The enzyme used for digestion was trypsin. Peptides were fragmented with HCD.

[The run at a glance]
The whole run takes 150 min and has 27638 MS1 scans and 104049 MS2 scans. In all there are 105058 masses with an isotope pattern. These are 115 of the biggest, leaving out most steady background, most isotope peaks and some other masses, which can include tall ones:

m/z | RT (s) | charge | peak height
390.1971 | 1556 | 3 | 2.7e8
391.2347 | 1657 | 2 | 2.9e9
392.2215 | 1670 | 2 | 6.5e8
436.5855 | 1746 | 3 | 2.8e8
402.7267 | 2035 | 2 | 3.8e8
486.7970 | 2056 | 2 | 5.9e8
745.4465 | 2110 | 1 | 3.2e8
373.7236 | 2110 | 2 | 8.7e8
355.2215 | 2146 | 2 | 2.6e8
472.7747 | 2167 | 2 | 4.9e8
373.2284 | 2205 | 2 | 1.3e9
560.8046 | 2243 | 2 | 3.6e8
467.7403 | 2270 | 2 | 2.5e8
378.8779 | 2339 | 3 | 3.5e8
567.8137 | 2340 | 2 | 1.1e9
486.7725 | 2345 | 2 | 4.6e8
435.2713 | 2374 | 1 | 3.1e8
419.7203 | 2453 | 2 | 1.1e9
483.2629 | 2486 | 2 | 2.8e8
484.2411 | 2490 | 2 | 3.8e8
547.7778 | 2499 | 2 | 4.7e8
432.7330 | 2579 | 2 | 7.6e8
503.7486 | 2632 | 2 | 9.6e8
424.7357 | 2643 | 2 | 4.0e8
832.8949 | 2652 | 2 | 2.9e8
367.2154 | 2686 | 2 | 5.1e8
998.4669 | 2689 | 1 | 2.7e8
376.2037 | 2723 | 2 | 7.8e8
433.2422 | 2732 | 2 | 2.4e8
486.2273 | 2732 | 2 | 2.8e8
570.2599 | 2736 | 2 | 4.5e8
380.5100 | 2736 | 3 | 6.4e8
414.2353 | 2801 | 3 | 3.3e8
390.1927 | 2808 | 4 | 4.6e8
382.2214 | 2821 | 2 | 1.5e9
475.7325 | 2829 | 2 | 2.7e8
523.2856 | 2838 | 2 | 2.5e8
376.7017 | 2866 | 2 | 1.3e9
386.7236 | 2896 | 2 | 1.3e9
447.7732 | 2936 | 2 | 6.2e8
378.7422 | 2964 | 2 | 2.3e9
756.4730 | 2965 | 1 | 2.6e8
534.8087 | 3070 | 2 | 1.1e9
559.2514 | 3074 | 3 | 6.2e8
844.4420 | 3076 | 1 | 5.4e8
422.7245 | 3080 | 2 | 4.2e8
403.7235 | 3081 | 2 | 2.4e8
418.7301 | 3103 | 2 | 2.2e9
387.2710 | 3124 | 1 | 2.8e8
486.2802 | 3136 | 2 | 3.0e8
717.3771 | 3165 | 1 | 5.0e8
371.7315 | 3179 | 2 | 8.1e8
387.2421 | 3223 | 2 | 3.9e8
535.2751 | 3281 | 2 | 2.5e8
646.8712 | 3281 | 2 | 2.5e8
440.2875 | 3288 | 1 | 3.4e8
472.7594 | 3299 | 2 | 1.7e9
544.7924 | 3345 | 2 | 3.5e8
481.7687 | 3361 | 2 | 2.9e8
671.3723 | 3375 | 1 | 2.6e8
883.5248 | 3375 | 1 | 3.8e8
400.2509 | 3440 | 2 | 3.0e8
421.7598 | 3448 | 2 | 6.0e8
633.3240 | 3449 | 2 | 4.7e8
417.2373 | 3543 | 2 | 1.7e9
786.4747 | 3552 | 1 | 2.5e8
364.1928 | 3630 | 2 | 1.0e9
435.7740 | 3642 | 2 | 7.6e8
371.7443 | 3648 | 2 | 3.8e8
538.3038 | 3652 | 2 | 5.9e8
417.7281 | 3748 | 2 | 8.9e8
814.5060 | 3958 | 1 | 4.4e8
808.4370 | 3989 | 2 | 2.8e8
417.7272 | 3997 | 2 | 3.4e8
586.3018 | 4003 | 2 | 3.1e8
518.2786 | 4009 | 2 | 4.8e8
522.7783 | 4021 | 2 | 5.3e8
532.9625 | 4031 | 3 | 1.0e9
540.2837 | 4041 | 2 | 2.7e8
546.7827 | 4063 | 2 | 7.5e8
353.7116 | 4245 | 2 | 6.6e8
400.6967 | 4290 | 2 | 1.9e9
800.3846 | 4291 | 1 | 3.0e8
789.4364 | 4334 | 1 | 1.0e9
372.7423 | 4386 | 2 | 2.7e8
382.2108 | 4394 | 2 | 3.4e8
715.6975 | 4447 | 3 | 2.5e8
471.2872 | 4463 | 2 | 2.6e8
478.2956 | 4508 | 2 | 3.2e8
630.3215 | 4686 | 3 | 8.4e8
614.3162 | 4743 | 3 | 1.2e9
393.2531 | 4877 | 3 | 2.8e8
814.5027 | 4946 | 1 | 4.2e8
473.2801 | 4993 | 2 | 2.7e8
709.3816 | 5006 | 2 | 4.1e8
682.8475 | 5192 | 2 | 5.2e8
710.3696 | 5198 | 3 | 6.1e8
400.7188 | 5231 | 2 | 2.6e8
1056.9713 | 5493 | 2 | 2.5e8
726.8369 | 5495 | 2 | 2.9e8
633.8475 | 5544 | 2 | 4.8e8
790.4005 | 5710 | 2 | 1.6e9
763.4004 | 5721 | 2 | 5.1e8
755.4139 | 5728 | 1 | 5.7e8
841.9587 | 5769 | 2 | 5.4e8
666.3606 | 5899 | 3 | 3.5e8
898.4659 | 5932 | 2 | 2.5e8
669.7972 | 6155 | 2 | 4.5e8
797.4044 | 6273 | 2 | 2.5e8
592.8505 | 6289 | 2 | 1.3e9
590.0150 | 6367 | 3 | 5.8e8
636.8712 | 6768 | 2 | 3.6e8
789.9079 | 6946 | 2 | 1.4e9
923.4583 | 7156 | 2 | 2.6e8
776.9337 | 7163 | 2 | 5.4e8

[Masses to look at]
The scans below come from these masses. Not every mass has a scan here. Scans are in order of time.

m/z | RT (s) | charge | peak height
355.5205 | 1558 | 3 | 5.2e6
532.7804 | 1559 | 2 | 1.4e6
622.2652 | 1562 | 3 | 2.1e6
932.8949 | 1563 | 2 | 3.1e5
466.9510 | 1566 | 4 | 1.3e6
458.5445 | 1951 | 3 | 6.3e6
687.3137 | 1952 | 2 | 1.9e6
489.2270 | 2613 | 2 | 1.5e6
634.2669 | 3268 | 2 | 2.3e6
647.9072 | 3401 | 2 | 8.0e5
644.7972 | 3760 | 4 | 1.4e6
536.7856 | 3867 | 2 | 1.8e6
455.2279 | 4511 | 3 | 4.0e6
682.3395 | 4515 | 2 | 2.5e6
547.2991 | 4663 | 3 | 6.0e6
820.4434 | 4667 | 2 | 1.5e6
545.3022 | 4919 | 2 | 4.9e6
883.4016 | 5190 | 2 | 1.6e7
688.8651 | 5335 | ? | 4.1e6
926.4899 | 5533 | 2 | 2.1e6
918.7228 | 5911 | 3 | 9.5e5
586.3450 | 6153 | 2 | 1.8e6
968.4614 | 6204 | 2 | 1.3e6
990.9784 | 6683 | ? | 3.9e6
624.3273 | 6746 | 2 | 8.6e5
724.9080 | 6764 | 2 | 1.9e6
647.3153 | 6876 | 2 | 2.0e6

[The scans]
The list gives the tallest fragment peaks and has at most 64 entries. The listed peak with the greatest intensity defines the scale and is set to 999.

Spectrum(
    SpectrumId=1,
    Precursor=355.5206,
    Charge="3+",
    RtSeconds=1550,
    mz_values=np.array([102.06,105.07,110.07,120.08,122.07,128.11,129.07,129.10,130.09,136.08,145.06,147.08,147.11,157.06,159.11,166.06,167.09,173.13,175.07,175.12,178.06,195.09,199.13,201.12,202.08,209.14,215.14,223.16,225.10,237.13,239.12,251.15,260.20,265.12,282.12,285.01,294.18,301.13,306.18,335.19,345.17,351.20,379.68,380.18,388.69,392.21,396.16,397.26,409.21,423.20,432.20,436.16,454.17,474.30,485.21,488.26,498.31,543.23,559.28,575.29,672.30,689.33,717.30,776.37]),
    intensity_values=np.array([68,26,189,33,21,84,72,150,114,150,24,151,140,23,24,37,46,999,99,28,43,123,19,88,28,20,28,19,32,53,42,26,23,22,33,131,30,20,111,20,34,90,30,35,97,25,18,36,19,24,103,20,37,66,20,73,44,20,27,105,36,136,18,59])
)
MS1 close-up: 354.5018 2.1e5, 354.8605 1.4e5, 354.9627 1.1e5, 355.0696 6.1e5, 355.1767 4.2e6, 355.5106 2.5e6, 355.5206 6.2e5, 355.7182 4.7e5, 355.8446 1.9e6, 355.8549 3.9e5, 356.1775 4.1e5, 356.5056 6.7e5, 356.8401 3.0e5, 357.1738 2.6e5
Sequence: GHSGDLTHLK
Estimated confidence: 99%
Peak labels: 110.07: immonium H | 129.10: y1-H2O | 147.11: y1 | 195.09: b2 | 130.09: y1-NH3 | 167.09: a2 | 498.31: y4 | 454.17: b5 | 397.26: y3 | 282.12: b3 | 260.20: y2 | 436.16: b5-H2O | 199.13: y3(2+)

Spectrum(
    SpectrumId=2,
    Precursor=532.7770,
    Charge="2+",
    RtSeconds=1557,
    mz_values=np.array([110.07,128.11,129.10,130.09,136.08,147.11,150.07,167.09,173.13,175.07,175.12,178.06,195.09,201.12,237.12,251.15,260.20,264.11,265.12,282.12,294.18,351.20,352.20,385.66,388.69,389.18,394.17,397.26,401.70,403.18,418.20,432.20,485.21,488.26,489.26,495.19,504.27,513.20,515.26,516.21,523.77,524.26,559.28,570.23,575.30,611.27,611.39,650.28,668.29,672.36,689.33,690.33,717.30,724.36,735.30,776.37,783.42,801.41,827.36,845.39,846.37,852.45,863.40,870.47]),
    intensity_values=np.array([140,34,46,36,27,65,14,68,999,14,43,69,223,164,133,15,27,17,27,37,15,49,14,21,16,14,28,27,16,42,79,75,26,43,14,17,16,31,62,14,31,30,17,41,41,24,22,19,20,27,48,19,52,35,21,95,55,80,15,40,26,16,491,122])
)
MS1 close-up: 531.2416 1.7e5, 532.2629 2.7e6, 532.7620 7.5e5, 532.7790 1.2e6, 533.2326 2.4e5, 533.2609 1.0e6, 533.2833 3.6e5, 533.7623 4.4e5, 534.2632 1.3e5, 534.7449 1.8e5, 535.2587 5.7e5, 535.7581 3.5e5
The same neutral mass as scan 1, in a different charge state and at about the same time. Recurring here: scan 1's b2, b3, y1, y2 and y3.
Sequence: GHSGDLTHLK
Estimated confidence: 99%
Peak labels: 195.09: b2 | 110.07: immonium H | 870.47: y8 | 167.09: a2 | 147.11: y1 | 129.10: y1-H2O | 403.18: b8(2+) | 282.12: b3 | 130.09: y1-NH3 | 523.77: precursor-H2O(2+) | 524.26: precursor-NH3(2+) | 397.26: y3 | 260.20: y2 | 611.39: y5 | 668.29: b7 | 650.28: b7-H2O | 264.11: b3-H2O | 504.27: y9(2+)
Looks chimeric with: SISSNSHGFK (2+), giving 201.12: b2 | 294.18: y2 | 351.20: y3 | 488.26: y4 | 575.30: y5 | 689.33: y6 | 776.37: y7 | 863.40: y8

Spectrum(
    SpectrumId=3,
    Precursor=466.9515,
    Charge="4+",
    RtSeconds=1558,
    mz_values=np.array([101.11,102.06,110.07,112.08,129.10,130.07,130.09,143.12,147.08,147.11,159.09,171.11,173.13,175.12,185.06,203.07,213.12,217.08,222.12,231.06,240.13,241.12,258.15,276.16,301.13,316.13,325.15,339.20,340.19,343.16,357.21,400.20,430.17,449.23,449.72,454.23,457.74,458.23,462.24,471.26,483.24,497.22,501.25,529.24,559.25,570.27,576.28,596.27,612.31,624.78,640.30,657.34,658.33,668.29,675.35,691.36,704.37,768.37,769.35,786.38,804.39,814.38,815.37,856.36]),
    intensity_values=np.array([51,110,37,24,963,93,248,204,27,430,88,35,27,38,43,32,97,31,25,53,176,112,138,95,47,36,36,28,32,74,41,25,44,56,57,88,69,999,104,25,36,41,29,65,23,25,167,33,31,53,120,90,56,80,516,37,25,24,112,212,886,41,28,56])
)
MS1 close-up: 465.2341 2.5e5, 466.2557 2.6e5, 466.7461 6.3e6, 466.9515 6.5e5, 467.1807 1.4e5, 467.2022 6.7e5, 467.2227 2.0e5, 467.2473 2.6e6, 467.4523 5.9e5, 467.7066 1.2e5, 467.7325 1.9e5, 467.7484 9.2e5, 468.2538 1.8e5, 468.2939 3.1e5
Sequence: GLDDESGPTHGNDSGNHR
Estimated confidence: 90%
Peak labels: 143.12: a2 | 258.15: a3 | 102.06: immonium E | 668.29: y13(2+) | 856.36: y8 | 624.78: y12(2+) | 497.22: y9(2+) | 175.12: y1 | 110.07: immonium H | 483.24: y4 | 171.11: b2 | 596.27: y11(2+) | 570.27: y5

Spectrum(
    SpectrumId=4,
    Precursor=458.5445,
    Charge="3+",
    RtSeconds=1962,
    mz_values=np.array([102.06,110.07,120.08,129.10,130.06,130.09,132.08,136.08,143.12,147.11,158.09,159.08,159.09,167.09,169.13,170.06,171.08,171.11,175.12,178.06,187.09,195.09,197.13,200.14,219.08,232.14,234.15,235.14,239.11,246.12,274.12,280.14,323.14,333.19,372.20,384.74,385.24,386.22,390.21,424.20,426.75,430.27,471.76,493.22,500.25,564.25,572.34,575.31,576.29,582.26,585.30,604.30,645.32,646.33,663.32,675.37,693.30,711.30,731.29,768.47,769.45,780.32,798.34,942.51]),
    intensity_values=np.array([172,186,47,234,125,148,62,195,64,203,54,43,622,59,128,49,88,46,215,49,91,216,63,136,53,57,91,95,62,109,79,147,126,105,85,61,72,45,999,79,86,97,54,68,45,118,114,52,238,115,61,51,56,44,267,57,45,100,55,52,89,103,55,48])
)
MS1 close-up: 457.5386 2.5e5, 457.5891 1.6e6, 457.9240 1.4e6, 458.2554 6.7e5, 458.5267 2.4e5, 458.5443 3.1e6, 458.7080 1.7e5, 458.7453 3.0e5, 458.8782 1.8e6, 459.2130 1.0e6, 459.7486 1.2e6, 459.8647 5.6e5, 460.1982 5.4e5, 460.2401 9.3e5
Sequence: GHQTSAESWGTGR
Estimated confidence: 99%
Peak labels: 390.21: y4 | 159.09: immonium W | 663.32: y6 | 576.29: y5 | 195.09: b2 | 175.12: y1 | 110.07: immonium H | 102.06: immonium E | 280.14: y5-NH3(2+) | 323.14: b3 | 564.25: b6-H2O | 582.26: b6 | 246.12: SW-CO internal | 333.19: y3 | 780.32: b8-H2O | 711.30: b7 | 372.20: y4-H2O | 274.12: SW internal | 424.20: b4 | 493.22: b5-H2O | 167.09: a2 | 232.14: y2 | 645.32: y6-H2O | 798.34: b8 | 158.09: y1-NH3 | 693.30: b7-H2O | 159.08: SA internal

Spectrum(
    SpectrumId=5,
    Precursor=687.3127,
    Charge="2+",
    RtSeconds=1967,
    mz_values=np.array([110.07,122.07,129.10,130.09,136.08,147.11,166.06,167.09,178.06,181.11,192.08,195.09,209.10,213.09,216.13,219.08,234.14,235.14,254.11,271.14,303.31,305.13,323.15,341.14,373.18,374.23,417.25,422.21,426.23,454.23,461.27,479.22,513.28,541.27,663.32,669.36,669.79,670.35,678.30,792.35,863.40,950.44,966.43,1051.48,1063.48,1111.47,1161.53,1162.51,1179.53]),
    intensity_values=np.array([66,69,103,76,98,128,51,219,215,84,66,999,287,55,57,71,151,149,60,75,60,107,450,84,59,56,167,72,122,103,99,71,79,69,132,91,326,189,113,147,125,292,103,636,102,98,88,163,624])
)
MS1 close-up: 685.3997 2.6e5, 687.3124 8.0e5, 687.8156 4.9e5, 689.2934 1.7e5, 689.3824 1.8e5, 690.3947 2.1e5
Same neutral mass as scan 4, at another charge and at about the same time. Recurring here: that scan's b2, b3 and y6.
Sequence: GHQTSAESWGTGR
Estimated confidence: 99%
Peak labels: 195.09: b2 | 1051.48: y10 | 1179.53: y11 | 323.15: b3 | 950.44: y9 | 167.09: a2 | 1162.51: y11-NH3 | 663.32: y6 | 863.40: y8 | 305.13: b3-H2O | 1161.53: y11-H2O | 110.07: immonium H | 373.18: y4-NH3

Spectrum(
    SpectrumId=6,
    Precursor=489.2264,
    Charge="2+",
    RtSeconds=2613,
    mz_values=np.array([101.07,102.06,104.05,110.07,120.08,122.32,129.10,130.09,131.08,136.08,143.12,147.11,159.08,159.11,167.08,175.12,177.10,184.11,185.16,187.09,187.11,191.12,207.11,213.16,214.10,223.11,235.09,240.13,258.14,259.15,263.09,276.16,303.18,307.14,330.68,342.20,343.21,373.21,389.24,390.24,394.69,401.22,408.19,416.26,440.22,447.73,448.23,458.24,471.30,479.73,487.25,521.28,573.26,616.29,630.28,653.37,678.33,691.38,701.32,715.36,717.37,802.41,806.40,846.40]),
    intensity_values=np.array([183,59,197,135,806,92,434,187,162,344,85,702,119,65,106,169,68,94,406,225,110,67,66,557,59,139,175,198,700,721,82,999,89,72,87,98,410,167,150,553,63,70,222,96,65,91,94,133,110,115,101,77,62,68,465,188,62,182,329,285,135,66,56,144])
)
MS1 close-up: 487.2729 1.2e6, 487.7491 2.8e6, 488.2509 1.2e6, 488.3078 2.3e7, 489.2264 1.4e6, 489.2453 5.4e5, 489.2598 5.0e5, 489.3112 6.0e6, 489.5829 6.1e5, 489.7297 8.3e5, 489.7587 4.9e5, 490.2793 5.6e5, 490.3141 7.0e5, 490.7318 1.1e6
Sequence: MMVENPEK
Estimated confidence: 99%
Peak labels: 276.16: y2 | 147.11: y1 | 258.14: y2-H2O | 129.10: y1-H2O | 715.36: y6 | 104.05: immonium M | 130.09: y1-NH3 | 235.09: a2 | 373.21: y3 | 846.40: y7 | 487.25: y4 | 263.09: b2 | 616.29: y5 | 102.06: immonium E

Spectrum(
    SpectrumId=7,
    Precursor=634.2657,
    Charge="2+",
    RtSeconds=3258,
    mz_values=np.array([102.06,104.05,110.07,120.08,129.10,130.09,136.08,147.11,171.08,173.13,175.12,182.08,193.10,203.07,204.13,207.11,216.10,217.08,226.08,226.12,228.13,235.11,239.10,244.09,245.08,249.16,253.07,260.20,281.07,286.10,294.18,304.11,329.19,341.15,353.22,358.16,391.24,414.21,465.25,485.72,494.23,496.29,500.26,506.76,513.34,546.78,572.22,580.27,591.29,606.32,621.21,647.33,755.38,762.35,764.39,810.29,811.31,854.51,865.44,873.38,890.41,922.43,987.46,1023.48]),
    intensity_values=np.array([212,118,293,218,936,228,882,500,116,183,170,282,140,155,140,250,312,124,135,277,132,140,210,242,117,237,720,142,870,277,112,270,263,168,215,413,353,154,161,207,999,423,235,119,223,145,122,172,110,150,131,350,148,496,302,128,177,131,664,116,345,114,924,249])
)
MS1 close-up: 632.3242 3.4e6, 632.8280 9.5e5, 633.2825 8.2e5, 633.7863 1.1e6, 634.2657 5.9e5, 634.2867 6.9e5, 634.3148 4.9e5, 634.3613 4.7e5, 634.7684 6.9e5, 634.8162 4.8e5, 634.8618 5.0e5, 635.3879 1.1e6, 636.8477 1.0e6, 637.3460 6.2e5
Sequence: C(pyrocam)HPQDFGNPGR
Estimated confidence: 75%
Peak labels: 494.23: y9(2+) | 987.46: y9 | 281.07: b2 | 253.07: a2 | 762.35: y7 | 647.33: y6 | 890.41: y8 | 110.07: immonium H | 329.19: y3 | 500.26: y5 | 120.08: immonium F | 485.72: y9-NH3(2+) | 175.12: y1 | 341.15: PQD internal | 621.21: b5 | 873.38: y8-NH3

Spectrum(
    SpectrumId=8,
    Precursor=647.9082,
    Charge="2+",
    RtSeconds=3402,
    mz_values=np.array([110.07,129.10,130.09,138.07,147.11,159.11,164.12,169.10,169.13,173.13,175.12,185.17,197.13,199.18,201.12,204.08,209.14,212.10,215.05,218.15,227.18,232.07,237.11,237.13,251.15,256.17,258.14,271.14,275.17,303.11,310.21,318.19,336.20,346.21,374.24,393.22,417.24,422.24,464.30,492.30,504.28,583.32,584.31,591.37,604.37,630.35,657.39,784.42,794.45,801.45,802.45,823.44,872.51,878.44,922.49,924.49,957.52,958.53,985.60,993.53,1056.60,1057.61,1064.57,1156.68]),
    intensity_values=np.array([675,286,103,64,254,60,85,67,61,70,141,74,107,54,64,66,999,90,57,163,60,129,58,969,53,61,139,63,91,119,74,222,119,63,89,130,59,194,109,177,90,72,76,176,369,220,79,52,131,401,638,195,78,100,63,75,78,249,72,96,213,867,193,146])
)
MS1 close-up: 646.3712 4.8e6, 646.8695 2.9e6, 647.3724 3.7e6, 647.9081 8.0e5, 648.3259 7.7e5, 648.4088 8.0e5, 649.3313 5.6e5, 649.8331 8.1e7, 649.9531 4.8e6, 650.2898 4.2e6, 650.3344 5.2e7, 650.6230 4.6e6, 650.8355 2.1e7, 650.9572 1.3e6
Sequence: IPVISKPVSVQK
Estimated confidence: 90%
Peak labels: 129.10: y1-H2O | 147.11: y1 | 591.37: y11(2+) | 258.14: y2-NH3 | 130.09: y1-NH3 | 275.17: y2 | 374.24: y3 | 657.39: y6 | 872.51: y8 | 310.21: b3 | 985.60: y9

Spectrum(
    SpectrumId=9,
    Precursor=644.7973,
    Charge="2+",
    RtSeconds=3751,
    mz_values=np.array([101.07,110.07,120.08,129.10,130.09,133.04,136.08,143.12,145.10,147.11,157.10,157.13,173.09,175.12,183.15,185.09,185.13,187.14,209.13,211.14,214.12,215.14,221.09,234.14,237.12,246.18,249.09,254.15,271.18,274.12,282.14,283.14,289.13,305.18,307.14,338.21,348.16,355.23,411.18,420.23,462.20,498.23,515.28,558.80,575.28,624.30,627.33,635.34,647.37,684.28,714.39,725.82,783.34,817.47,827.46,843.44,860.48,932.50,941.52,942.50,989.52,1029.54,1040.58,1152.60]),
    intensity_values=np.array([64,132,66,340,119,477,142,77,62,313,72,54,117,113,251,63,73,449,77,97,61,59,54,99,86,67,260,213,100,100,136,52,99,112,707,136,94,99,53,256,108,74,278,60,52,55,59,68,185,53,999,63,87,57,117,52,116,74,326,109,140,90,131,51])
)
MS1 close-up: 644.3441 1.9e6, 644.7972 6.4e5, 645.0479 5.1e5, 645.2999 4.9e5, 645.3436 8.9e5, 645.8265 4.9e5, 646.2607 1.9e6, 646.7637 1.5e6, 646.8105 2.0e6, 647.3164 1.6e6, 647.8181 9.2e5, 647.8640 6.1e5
Sequence: unknown

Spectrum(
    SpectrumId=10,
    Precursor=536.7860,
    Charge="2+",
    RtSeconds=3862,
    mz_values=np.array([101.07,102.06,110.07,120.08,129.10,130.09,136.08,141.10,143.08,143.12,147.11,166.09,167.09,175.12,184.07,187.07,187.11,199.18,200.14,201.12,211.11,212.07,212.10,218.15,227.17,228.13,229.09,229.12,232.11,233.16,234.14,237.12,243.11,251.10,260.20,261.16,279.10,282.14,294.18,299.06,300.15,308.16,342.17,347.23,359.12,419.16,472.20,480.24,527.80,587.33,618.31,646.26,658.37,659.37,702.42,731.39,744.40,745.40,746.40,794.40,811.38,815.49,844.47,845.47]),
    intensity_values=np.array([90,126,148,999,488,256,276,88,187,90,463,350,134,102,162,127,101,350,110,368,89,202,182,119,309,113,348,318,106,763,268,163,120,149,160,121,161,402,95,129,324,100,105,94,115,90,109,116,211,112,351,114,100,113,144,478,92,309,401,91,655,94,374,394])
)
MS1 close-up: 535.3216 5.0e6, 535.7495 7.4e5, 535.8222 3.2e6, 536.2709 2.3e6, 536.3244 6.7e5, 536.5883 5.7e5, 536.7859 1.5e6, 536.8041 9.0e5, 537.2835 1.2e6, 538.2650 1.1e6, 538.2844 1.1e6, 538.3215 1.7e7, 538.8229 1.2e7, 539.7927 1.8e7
Sequence: NNLLNDEIK
Estimated confidence: 99%
Peak labels: 129.10: y1-H2O | 731.39: y6 | 147.11: y1 | 845.47: y7+i | 844.47: y7 | 618.31: y5 | 229.09: b2 | 130.09: y1-NH3 | 212.07: b2-NH3 | 260.20: y2 | 102.06: immonium E | 342.17: b3

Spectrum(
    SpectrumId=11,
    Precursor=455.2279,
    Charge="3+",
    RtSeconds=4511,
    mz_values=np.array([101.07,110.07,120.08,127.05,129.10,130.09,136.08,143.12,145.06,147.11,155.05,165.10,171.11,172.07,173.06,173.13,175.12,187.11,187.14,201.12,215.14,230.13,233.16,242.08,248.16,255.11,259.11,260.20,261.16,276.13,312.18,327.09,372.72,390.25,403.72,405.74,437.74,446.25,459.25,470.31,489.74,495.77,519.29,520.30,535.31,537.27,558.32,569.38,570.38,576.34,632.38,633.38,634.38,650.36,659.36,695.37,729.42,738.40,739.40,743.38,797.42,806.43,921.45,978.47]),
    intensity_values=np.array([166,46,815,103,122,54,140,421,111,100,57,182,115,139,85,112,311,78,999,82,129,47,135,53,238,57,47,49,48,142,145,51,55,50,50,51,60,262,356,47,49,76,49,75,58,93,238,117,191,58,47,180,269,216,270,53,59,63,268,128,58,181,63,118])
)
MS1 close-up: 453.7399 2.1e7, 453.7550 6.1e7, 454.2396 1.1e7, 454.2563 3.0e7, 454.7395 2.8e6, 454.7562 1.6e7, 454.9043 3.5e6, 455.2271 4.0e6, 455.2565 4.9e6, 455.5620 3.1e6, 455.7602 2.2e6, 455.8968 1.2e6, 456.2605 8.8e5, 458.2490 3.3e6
Sequence: TLGNGDFTVFHR
Estimated confidence: 99%
Peak labels: 187.14: a2 | 120.08: immonium F | 143.12: LG-CO internal | 459.25: y3 | 175.12: y1 | 659.36: y5 | 558.32: y4 | 806.43: y6 | 312.18: y2 | 172.07: GN internal | 215.14: b2 | 978.47: y8 | 171.11: LG internal | 173.13: TV-CO internal | 145.06: GD-CO internal | 173.06: GD internal | 201.12: TV internal | 921.45: y7 | 403.72: y6(2+) | 489.74: y8(2+) | 230.13: y3(2+) | 110.07: immonium H

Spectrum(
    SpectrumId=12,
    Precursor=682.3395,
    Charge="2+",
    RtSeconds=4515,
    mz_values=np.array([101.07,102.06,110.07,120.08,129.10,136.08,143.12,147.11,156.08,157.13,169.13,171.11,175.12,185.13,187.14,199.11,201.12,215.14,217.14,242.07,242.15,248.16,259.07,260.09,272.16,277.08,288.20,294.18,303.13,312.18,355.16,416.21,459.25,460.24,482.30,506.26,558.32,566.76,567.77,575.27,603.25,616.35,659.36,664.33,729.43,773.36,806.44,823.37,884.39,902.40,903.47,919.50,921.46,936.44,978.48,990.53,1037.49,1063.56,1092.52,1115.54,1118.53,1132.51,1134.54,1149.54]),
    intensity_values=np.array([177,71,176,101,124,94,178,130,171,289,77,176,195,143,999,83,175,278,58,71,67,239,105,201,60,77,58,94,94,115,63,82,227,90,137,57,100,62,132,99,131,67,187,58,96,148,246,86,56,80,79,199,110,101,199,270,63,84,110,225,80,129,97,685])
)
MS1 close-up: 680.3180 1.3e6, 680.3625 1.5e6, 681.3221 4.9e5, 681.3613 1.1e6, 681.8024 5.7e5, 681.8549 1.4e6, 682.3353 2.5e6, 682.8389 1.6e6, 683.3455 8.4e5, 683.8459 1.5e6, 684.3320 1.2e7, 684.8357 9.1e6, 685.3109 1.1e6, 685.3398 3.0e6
The same neutral mass as scan 11, in a different charge state and at about the same time. Recurring here: scan 11's y1, y2, y3, y4, y5, y6, y7 and y8.
Sequence: TLGNGDFTVFHR
Estimated confidence: 99%
Peak labels: 187.14: a2 | 1149.54: y10 | 215.14: b2 | 806.44: y6 | 459.25: y3 | 978.48: y8 | 175.12: y1 | 659.36: y5 | 143.12: LG-CO internal | 110.07: immonium H | 171.11: LG internal | 201.12: TV internal | 1132.51: y10-NH3 | 312.18: y2 | 1092.52: y9 | 921.46: y7 | 120.08: immonium F | 558.32: y4 | 575.27: y10(2+) | 566.76: y10-NH3(2+) | 272.16: b3

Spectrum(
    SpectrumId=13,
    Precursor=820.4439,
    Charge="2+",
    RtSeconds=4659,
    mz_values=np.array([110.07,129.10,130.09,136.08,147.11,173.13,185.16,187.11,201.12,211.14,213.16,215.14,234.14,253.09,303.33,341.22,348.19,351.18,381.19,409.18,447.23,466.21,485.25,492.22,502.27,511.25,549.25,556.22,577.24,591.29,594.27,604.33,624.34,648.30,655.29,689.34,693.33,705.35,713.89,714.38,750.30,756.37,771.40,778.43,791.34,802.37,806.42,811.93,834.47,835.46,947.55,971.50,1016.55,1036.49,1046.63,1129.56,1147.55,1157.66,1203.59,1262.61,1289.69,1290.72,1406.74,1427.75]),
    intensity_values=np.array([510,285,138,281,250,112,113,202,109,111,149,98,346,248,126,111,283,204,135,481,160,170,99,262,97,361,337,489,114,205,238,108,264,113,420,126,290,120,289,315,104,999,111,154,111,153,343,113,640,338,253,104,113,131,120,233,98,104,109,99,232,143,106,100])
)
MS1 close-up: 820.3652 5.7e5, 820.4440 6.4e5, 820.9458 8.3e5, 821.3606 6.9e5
Sequence: VNHDQVLPILYNSK
Estimated confidence: 99%
Peak labels: 834.47: y7 | 110.07: immonium H | 511.25: y4 | 234.14: y2 | 806.42: b7 | 714.38: y12(2+)+i | 693.33: b6 | 713.89: y12(2+) | 129.10: y1-H2O | 348.19: y3 | 136.08: immonium Y | 624.34: y5 | 947.55: y8 | 147.11: y1 | 253.09: HD internal | 594.27: b5 | 1289.69: y11 | 351.18: b3 | 466.21: b4 | 213.16: VL internal | 130.09: y1-NH3 | 1046.63: y9 | 577.24: b5-NH3 | 811.93: precursor-NH3(2+) | 185.16: VL-CO internal | 1016.55: b9 | 341.22: QVL internal | 211.14: LP internal | 1406.74: b12 | 1157.66: y10-NH3

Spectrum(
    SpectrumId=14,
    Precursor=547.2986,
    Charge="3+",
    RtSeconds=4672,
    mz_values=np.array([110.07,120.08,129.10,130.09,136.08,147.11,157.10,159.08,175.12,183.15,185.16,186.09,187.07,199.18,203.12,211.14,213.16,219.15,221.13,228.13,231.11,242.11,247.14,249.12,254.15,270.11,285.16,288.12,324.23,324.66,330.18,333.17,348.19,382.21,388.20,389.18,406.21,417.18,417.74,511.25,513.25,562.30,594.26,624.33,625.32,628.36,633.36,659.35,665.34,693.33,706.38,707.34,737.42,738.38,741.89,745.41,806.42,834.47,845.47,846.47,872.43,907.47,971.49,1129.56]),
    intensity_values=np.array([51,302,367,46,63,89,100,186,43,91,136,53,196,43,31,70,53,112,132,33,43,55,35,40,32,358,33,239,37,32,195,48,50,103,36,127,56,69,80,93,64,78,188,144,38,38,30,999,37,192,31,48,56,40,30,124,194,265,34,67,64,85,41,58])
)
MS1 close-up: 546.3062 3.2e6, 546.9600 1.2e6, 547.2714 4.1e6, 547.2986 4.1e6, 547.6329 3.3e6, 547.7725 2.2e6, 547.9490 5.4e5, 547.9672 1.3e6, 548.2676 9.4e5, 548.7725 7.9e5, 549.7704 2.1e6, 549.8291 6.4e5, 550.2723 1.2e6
The same neutral mass as scan 13, in a different charge state and at about the same time. Recurring here: that scan's b5, b6, b7, y1, y3, y4, y5 and y7.
Sequence: VNHDQVLPILYNSK
Estimated confidence: 99%
Peak labels: 129.10: y1-H2O | 834.47: y7 | 330.18: y3-H2O | 806.42: b7 | 693.33: b6 | 594.26: b5 | 624.33: y5 | 511.25: y4 | 147.11: y1 | 417.74: y7(2+) | 136.08: immonium Y | 737.42: y6 | 110.07: immonium H | 348.19: y3 | 333.17: b3-H2O | 130.09: y1-NH3 | 738.38: b13-H2O(2+) | 324.23: LPI internal
Looks chimeric with: IVANLGTVEDMRPPK (3+), giving 213.16: b2 | 628.36: y5 | 872.43: y7 | 971.49: y8 | 1129.56: y10

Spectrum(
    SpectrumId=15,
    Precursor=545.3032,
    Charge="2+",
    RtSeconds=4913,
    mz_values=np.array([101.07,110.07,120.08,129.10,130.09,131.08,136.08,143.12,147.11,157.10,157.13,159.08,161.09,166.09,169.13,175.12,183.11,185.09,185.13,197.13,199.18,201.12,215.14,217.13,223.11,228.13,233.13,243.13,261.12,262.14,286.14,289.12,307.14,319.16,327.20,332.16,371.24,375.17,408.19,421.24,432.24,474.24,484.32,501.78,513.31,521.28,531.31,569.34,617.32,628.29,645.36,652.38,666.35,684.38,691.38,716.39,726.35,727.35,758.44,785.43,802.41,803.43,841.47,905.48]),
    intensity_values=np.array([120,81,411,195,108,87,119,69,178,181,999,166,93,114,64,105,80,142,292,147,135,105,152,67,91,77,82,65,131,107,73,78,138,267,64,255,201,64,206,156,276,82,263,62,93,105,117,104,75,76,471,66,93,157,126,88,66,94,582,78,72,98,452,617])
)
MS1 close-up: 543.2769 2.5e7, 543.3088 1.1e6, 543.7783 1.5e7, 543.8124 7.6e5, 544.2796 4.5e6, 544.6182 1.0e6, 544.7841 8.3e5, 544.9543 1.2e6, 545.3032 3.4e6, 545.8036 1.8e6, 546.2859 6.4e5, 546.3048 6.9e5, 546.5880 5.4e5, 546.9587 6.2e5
Sequence: AIM(ox)LNVLGDK
Estimated confidence: 99%
Peak labels: 157.13: a2 | 758.44: y7 | 645.36: y6 | 841.47: y8-CH4SO | 185.13: b2 | 432.24: y4 | 319.16: y3 | 332.16: b3 | 129.10: y1-H2O | 147.11: y1 | 261.12: IM(ox) internal | 531.31: y5 | 130.09: y1-NH3 | 262.14: y2 | 513.31: y5-H2O | 233.13: IM(ox)-CO internal | 474.24: M(ox)LNV internal | 228.13: LN internal | 286.14: LGD internal | 327.20: LNV internal | 375.17: M(ox)LN internal

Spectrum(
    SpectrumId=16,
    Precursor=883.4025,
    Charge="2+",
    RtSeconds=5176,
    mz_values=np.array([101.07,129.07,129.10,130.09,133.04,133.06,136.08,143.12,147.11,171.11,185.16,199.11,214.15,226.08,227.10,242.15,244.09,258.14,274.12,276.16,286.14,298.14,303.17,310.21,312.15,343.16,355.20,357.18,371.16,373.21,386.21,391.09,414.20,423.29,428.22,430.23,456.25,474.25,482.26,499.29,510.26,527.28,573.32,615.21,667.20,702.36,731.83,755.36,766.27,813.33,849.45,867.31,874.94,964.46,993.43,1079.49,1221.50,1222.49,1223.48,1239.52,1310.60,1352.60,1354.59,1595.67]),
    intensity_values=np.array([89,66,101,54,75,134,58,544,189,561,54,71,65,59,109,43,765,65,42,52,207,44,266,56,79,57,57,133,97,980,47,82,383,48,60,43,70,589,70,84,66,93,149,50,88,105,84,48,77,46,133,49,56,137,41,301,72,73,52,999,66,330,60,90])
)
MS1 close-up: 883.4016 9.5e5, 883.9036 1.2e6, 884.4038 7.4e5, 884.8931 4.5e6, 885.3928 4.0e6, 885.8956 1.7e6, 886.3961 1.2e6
Sequence: AVDQIC(cam)DDFEVTPEK
Estimated confidence: 99%
Peak labels: 1239.52: y10 | 373.21: y3 | 244.09: DQ internal | 474.25: y4 | 171.11: b2 | 143.12: a2 | 414.20: b4 | 1352.60: y11 | 1079.49: y9 | 286.14: b3 | 147.11: y1 | 573.32: y5 | 964.46: y8 | 357.18: DQI internal | 227.10: PE internal | 702.36: y6 | 129.10: y1-H2O | 527.28: b5 | 1595.67: y13 | 101.07: immonium Q | 499.29: a5 | 731.83: y12-H2O(2+) | 391.09: C(cam)DD internal | 133.04: immonium C(cam) | 1222.49: y10-NH3 | 1221.50: y10-H2O | 199.11: TP internal | 456.25: y4-H2O | 510.26: b5-NH3 | 258.14: a3 | 214.15: QI-CO internal | 343.16: VDQ internal | 355.20: y3-H2O | 130.09: y1-NH3 | 276.16: y2 | 386.21: a4 | 242.15: QI internal | 274.12: IC(cam) internal

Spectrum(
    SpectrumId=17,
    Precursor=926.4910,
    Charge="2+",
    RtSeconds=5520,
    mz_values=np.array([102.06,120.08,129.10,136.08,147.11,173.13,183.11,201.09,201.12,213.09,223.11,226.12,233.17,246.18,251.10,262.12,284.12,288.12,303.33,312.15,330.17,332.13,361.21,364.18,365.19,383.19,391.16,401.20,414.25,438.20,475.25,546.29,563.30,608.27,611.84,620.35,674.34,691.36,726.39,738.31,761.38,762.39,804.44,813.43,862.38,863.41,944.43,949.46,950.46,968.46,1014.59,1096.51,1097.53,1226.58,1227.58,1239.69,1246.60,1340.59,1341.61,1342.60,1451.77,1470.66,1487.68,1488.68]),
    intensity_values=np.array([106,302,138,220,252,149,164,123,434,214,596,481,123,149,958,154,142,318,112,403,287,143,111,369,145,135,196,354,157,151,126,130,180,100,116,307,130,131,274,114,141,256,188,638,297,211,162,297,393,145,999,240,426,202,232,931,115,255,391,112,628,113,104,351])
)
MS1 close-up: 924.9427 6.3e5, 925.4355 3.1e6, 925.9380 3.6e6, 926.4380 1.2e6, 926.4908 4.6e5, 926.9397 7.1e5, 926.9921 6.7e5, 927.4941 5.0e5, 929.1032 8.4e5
Sequence: LSEAPDPQPLLQSSLEK
Estimated confidence: 99%
Peak labels: 1014.59: y9 | 1239.69: y11 | 1451.77: y13 | 201.12: b2 | 312.15: b3-H2O | 401.20: b4 | 288.12: SEA internal | 620.35: y11(2+) | 330.17: b3 | 726.39: y13(2+) | 147.11: y1 | 804.44: y7 | 563.30: y5 | 183.11: b2-H2O | 438.20: PDPQ internal | 173.13: a2 | 284.12: APD internal | 129.10: y1-H2O | 383.19: b4-H2O | 691.36: y6 | 611.84: y11-NH3(2+) | 102.06: immonium E

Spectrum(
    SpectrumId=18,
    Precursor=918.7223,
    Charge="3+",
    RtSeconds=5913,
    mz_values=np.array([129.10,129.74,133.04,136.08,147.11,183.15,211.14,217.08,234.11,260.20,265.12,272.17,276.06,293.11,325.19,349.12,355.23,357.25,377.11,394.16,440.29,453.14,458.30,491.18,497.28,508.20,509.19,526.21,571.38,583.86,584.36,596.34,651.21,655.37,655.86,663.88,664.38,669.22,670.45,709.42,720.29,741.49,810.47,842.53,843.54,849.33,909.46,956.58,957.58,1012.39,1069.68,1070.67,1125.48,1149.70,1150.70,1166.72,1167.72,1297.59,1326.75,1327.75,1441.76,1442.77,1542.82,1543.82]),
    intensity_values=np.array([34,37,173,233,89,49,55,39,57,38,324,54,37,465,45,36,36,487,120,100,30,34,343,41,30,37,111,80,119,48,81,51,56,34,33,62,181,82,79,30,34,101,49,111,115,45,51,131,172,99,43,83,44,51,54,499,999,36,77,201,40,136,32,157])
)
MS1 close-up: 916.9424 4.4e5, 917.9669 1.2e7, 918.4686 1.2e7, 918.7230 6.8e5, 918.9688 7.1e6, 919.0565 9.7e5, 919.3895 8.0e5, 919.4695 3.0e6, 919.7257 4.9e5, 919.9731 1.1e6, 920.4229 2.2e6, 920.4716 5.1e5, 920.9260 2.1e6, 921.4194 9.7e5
Sequence: ATLDNPDEDEISDDVIYEC(cam)C(cam)GAPR
Estimated confidence: 60%
Peak labels: 136.08: immonium Y | 133.04: immonium C(cam) | 1012.39: y8 | 272.17: y2 | 849.33: y7 | 1125.48: y9 | 720.29: y6

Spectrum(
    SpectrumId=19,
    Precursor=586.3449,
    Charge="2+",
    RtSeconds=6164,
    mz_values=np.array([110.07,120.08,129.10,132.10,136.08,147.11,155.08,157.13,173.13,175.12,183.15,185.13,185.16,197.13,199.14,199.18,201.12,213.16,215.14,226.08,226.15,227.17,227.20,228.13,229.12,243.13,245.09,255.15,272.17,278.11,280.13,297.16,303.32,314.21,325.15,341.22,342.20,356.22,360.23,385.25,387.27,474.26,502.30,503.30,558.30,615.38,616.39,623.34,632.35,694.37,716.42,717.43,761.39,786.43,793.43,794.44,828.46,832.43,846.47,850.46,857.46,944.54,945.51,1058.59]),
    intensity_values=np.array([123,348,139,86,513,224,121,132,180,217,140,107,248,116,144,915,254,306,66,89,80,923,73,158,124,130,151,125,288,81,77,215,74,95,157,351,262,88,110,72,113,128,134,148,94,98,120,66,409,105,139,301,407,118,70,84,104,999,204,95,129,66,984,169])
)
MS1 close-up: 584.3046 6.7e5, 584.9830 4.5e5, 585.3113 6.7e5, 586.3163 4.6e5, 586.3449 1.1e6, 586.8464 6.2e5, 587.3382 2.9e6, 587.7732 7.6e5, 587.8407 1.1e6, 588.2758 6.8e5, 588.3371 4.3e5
Sequence: ILIAEGW(kyn)IPR
Estimated confidence: 90%
Peak labels: 832.43: y7 | 945.51: y8 | 227.17: b2 | 199.18: a2 | 632.35: y5 | 761.39: y6 | 272.17: y2 | 175.12: y1 | 1058.59: y9 | 157.13: IA-CO internal | 255.15: y2-NH3 | 185.13: IA internal | 558.30: y4-NH3 | 385.25: y3

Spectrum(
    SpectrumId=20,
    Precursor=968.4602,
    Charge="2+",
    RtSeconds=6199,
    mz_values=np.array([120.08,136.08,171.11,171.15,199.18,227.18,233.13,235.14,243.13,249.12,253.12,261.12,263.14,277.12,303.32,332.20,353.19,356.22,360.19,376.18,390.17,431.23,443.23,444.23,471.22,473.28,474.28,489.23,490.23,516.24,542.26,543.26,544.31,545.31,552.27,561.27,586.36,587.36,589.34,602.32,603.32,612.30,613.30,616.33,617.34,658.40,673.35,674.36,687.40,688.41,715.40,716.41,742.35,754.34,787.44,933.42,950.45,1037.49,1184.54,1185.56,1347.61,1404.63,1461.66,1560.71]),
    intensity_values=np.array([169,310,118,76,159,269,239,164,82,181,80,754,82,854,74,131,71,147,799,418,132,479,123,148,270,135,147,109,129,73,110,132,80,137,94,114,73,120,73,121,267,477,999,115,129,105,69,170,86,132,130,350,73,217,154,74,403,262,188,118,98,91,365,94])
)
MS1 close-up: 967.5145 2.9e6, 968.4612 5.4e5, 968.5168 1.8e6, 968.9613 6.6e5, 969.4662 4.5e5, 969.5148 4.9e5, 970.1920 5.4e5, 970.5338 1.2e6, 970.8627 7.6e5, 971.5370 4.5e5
Sequence: FEVVGGYFSPVSDNYQK
Estimated confidence: 99%
Peak labels: 277.12: b2 | 431.23: FSPV internal | 376.18: b3 | 950.45: y8 | 1461.66: y13 | 136.08: immonium Y | 1037.49: y9 | 754.34: y6 | 1184.54: y10 | 249.12: a2 | 120.08: immonium F | 1347.61: y11 | 552.27: y4 | 1560.71: y14 | 1404.63: y12 | 933.42: y8-NH3

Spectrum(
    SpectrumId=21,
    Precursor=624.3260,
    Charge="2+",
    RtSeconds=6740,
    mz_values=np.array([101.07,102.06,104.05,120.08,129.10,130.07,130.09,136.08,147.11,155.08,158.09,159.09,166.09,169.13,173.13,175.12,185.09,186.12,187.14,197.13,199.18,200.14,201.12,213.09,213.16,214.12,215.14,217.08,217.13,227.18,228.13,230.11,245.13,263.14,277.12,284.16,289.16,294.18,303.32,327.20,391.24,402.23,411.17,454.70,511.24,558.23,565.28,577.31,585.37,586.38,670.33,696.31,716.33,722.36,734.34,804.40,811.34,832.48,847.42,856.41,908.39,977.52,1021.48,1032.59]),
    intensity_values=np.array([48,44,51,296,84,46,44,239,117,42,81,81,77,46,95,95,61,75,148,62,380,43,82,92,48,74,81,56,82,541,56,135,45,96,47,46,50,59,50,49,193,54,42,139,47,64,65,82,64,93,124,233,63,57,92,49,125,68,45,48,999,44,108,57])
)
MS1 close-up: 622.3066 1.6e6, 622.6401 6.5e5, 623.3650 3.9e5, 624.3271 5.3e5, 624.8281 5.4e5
Sequence: LLIPDMFENR
Estimated confidence: 99%
Peak labels: 908.39: y7 | 227.18: b2 | 199.18: a2 | 120.08: immonium F | 696.31: y5 | 454.70: y7(2+) | 811.34: y6 | 1021.48: y8 | 175.12: y1 | 213.09: PD internal | 158.09: y1-NH3 | 565.28: y4 | 185.09: PD-CO internal | 104.05: immonium M | 289.16: y2 | 511.24: y8(2+) | 102.06: immonium E

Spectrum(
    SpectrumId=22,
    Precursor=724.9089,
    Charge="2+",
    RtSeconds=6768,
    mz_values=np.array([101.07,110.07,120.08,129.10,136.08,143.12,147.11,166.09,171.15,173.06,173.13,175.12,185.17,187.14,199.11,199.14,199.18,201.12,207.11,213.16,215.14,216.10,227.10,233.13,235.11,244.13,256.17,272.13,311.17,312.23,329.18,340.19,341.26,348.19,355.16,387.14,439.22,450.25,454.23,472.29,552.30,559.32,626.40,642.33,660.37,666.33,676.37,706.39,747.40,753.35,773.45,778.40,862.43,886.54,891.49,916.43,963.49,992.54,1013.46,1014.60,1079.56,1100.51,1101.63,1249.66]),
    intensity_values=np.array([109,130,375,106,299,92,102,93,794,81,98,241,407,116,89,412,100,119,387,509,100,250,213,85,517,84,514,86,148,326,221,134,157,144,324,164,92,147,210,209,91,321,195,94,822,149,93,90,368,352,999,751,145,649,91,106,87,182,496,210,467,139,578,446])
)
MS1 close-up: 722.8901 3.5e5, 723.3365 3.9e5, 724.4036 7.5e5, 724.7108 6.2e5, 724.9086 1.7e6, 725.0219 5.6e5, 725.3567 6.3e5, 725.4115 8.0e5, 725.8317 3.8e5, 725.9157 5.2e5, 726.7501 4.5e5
Sequence: SFISQLITSPVTR
Estimated confidence: 99%
Peak labels: 773.45: y7 | 660.37: y6 | 886.54: y8 | 1101.63: y10 | 235.11: b2 | 207.11: a2 | 120.08: immonium F | 559.32: y5 | 175.12: y1 | 329.18: ISQ internal | 1014.60: y9 | 472.29: y4 | 311.17: ISQ-H2O internal | 348.19: b3 | 101.07: immonium Q | 676.37: b6

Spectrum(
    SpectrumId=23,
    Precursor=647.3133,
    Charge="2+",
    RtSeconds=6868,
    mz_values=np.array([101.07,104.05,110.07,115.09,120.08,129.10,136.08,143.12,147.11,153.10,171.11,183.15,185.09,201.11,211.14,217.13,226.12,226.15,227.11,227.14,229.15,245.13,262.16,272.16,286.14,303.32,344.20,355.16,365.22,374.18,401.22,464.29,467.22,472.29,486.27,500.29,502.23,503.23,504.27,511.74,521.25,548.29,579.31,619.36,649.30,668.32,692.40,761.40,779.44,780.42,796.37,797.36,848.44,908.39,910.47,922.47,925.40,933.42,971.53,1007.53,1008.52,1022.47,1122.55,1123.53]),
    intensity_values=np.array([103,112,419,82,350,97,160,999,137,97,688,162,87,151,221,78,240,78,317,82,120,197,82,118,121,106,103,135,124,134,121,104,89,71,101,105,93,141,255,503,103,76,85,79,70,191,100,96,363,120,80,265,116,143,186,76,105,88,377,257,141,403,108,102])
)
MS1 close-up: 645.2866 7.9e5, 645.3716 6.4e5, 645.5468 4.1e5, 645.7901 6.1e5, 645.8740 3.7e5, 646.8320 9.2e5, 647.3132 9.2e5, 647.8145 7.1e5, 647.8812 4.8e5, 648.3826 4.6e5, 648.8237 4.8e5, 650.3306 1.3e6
Sequence: GLTPQEFFFHA
Estimated confidence: 99%
Peak labels: 143.12: a2 | 171.11: b2 | 511.74: y8(2+) | 110.07: immonium H | 1022.47: y8 | 120.08: immonium F | 227.11: y2 | 797.36: y6 | 226.12: PQ internal | 668.32: y5 | 908.39: y7-NH3 | 503.23: y8-NH3(2+) | 355.16: PQE internal | 374.18: y3 | 272.16: b3 | 521.25: y4 | 101.07: immonium Q | 1123.53: y9 | 153.10: b2-H2O | 502.23: PQEF internal | 796.37: PQEFFF internal | 649.30: PQEFF internal

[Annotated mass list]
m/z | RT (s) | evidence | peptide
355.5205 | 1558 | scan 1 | GHSGDLTHLK
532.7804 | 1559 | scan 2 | GHSGDLTHLK
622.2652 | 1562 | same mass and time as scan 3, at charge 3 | GLDDESGPTHGNDSGNHR
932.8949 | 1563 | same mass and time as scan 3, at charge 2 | GLDDESGPTHGNDSGNHR
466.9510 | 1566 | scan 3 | GLDDESGPTHGNDSGNHR
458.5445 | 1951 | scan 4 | GHQTSAESWGTGR
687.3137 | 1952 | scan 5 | GHQTSAESWGTGR
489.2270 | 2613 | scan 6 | MMVENPEK
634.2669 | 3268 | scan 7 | C(pyrocam)HPQDFGNPGR (uncertain)
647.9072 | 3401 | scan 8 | IPVISKPVSVQK
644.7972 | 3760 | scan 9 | unknown
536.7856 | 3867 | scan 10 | NNLLNDEIK
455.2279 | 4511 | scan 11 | TLGNGDFTVFHR
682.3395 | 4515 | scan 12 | TLGNGDFTVFHR
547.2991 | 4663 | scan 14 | VNHDQVLPILYNSK
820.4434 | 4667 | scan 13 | VNHDQVLPILYNSK
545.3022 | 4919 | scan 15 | AIM(ox)LNVLGDK
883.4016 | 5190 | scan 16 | AVDQIC(cam)DDFEVTPEK
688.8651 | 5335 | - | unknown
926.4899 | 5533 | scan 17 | LSEAPDPQPLLQSSLEK
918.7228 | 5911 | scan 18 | ATLDNPDEDEISDDVIYEC(cam)C(cam)GAPR (uncertain)
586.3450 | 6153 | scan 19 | ILIAEGW(kyn)IPR
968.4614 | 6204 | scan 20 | FEVVGGYFSPVSDNYQK
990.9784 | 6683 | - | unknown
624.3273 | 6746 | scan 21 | LLIPDMFENR
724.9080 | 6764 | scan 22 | SFISQLITSPVTR
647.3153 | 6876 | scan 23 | GLTPQEFFFHA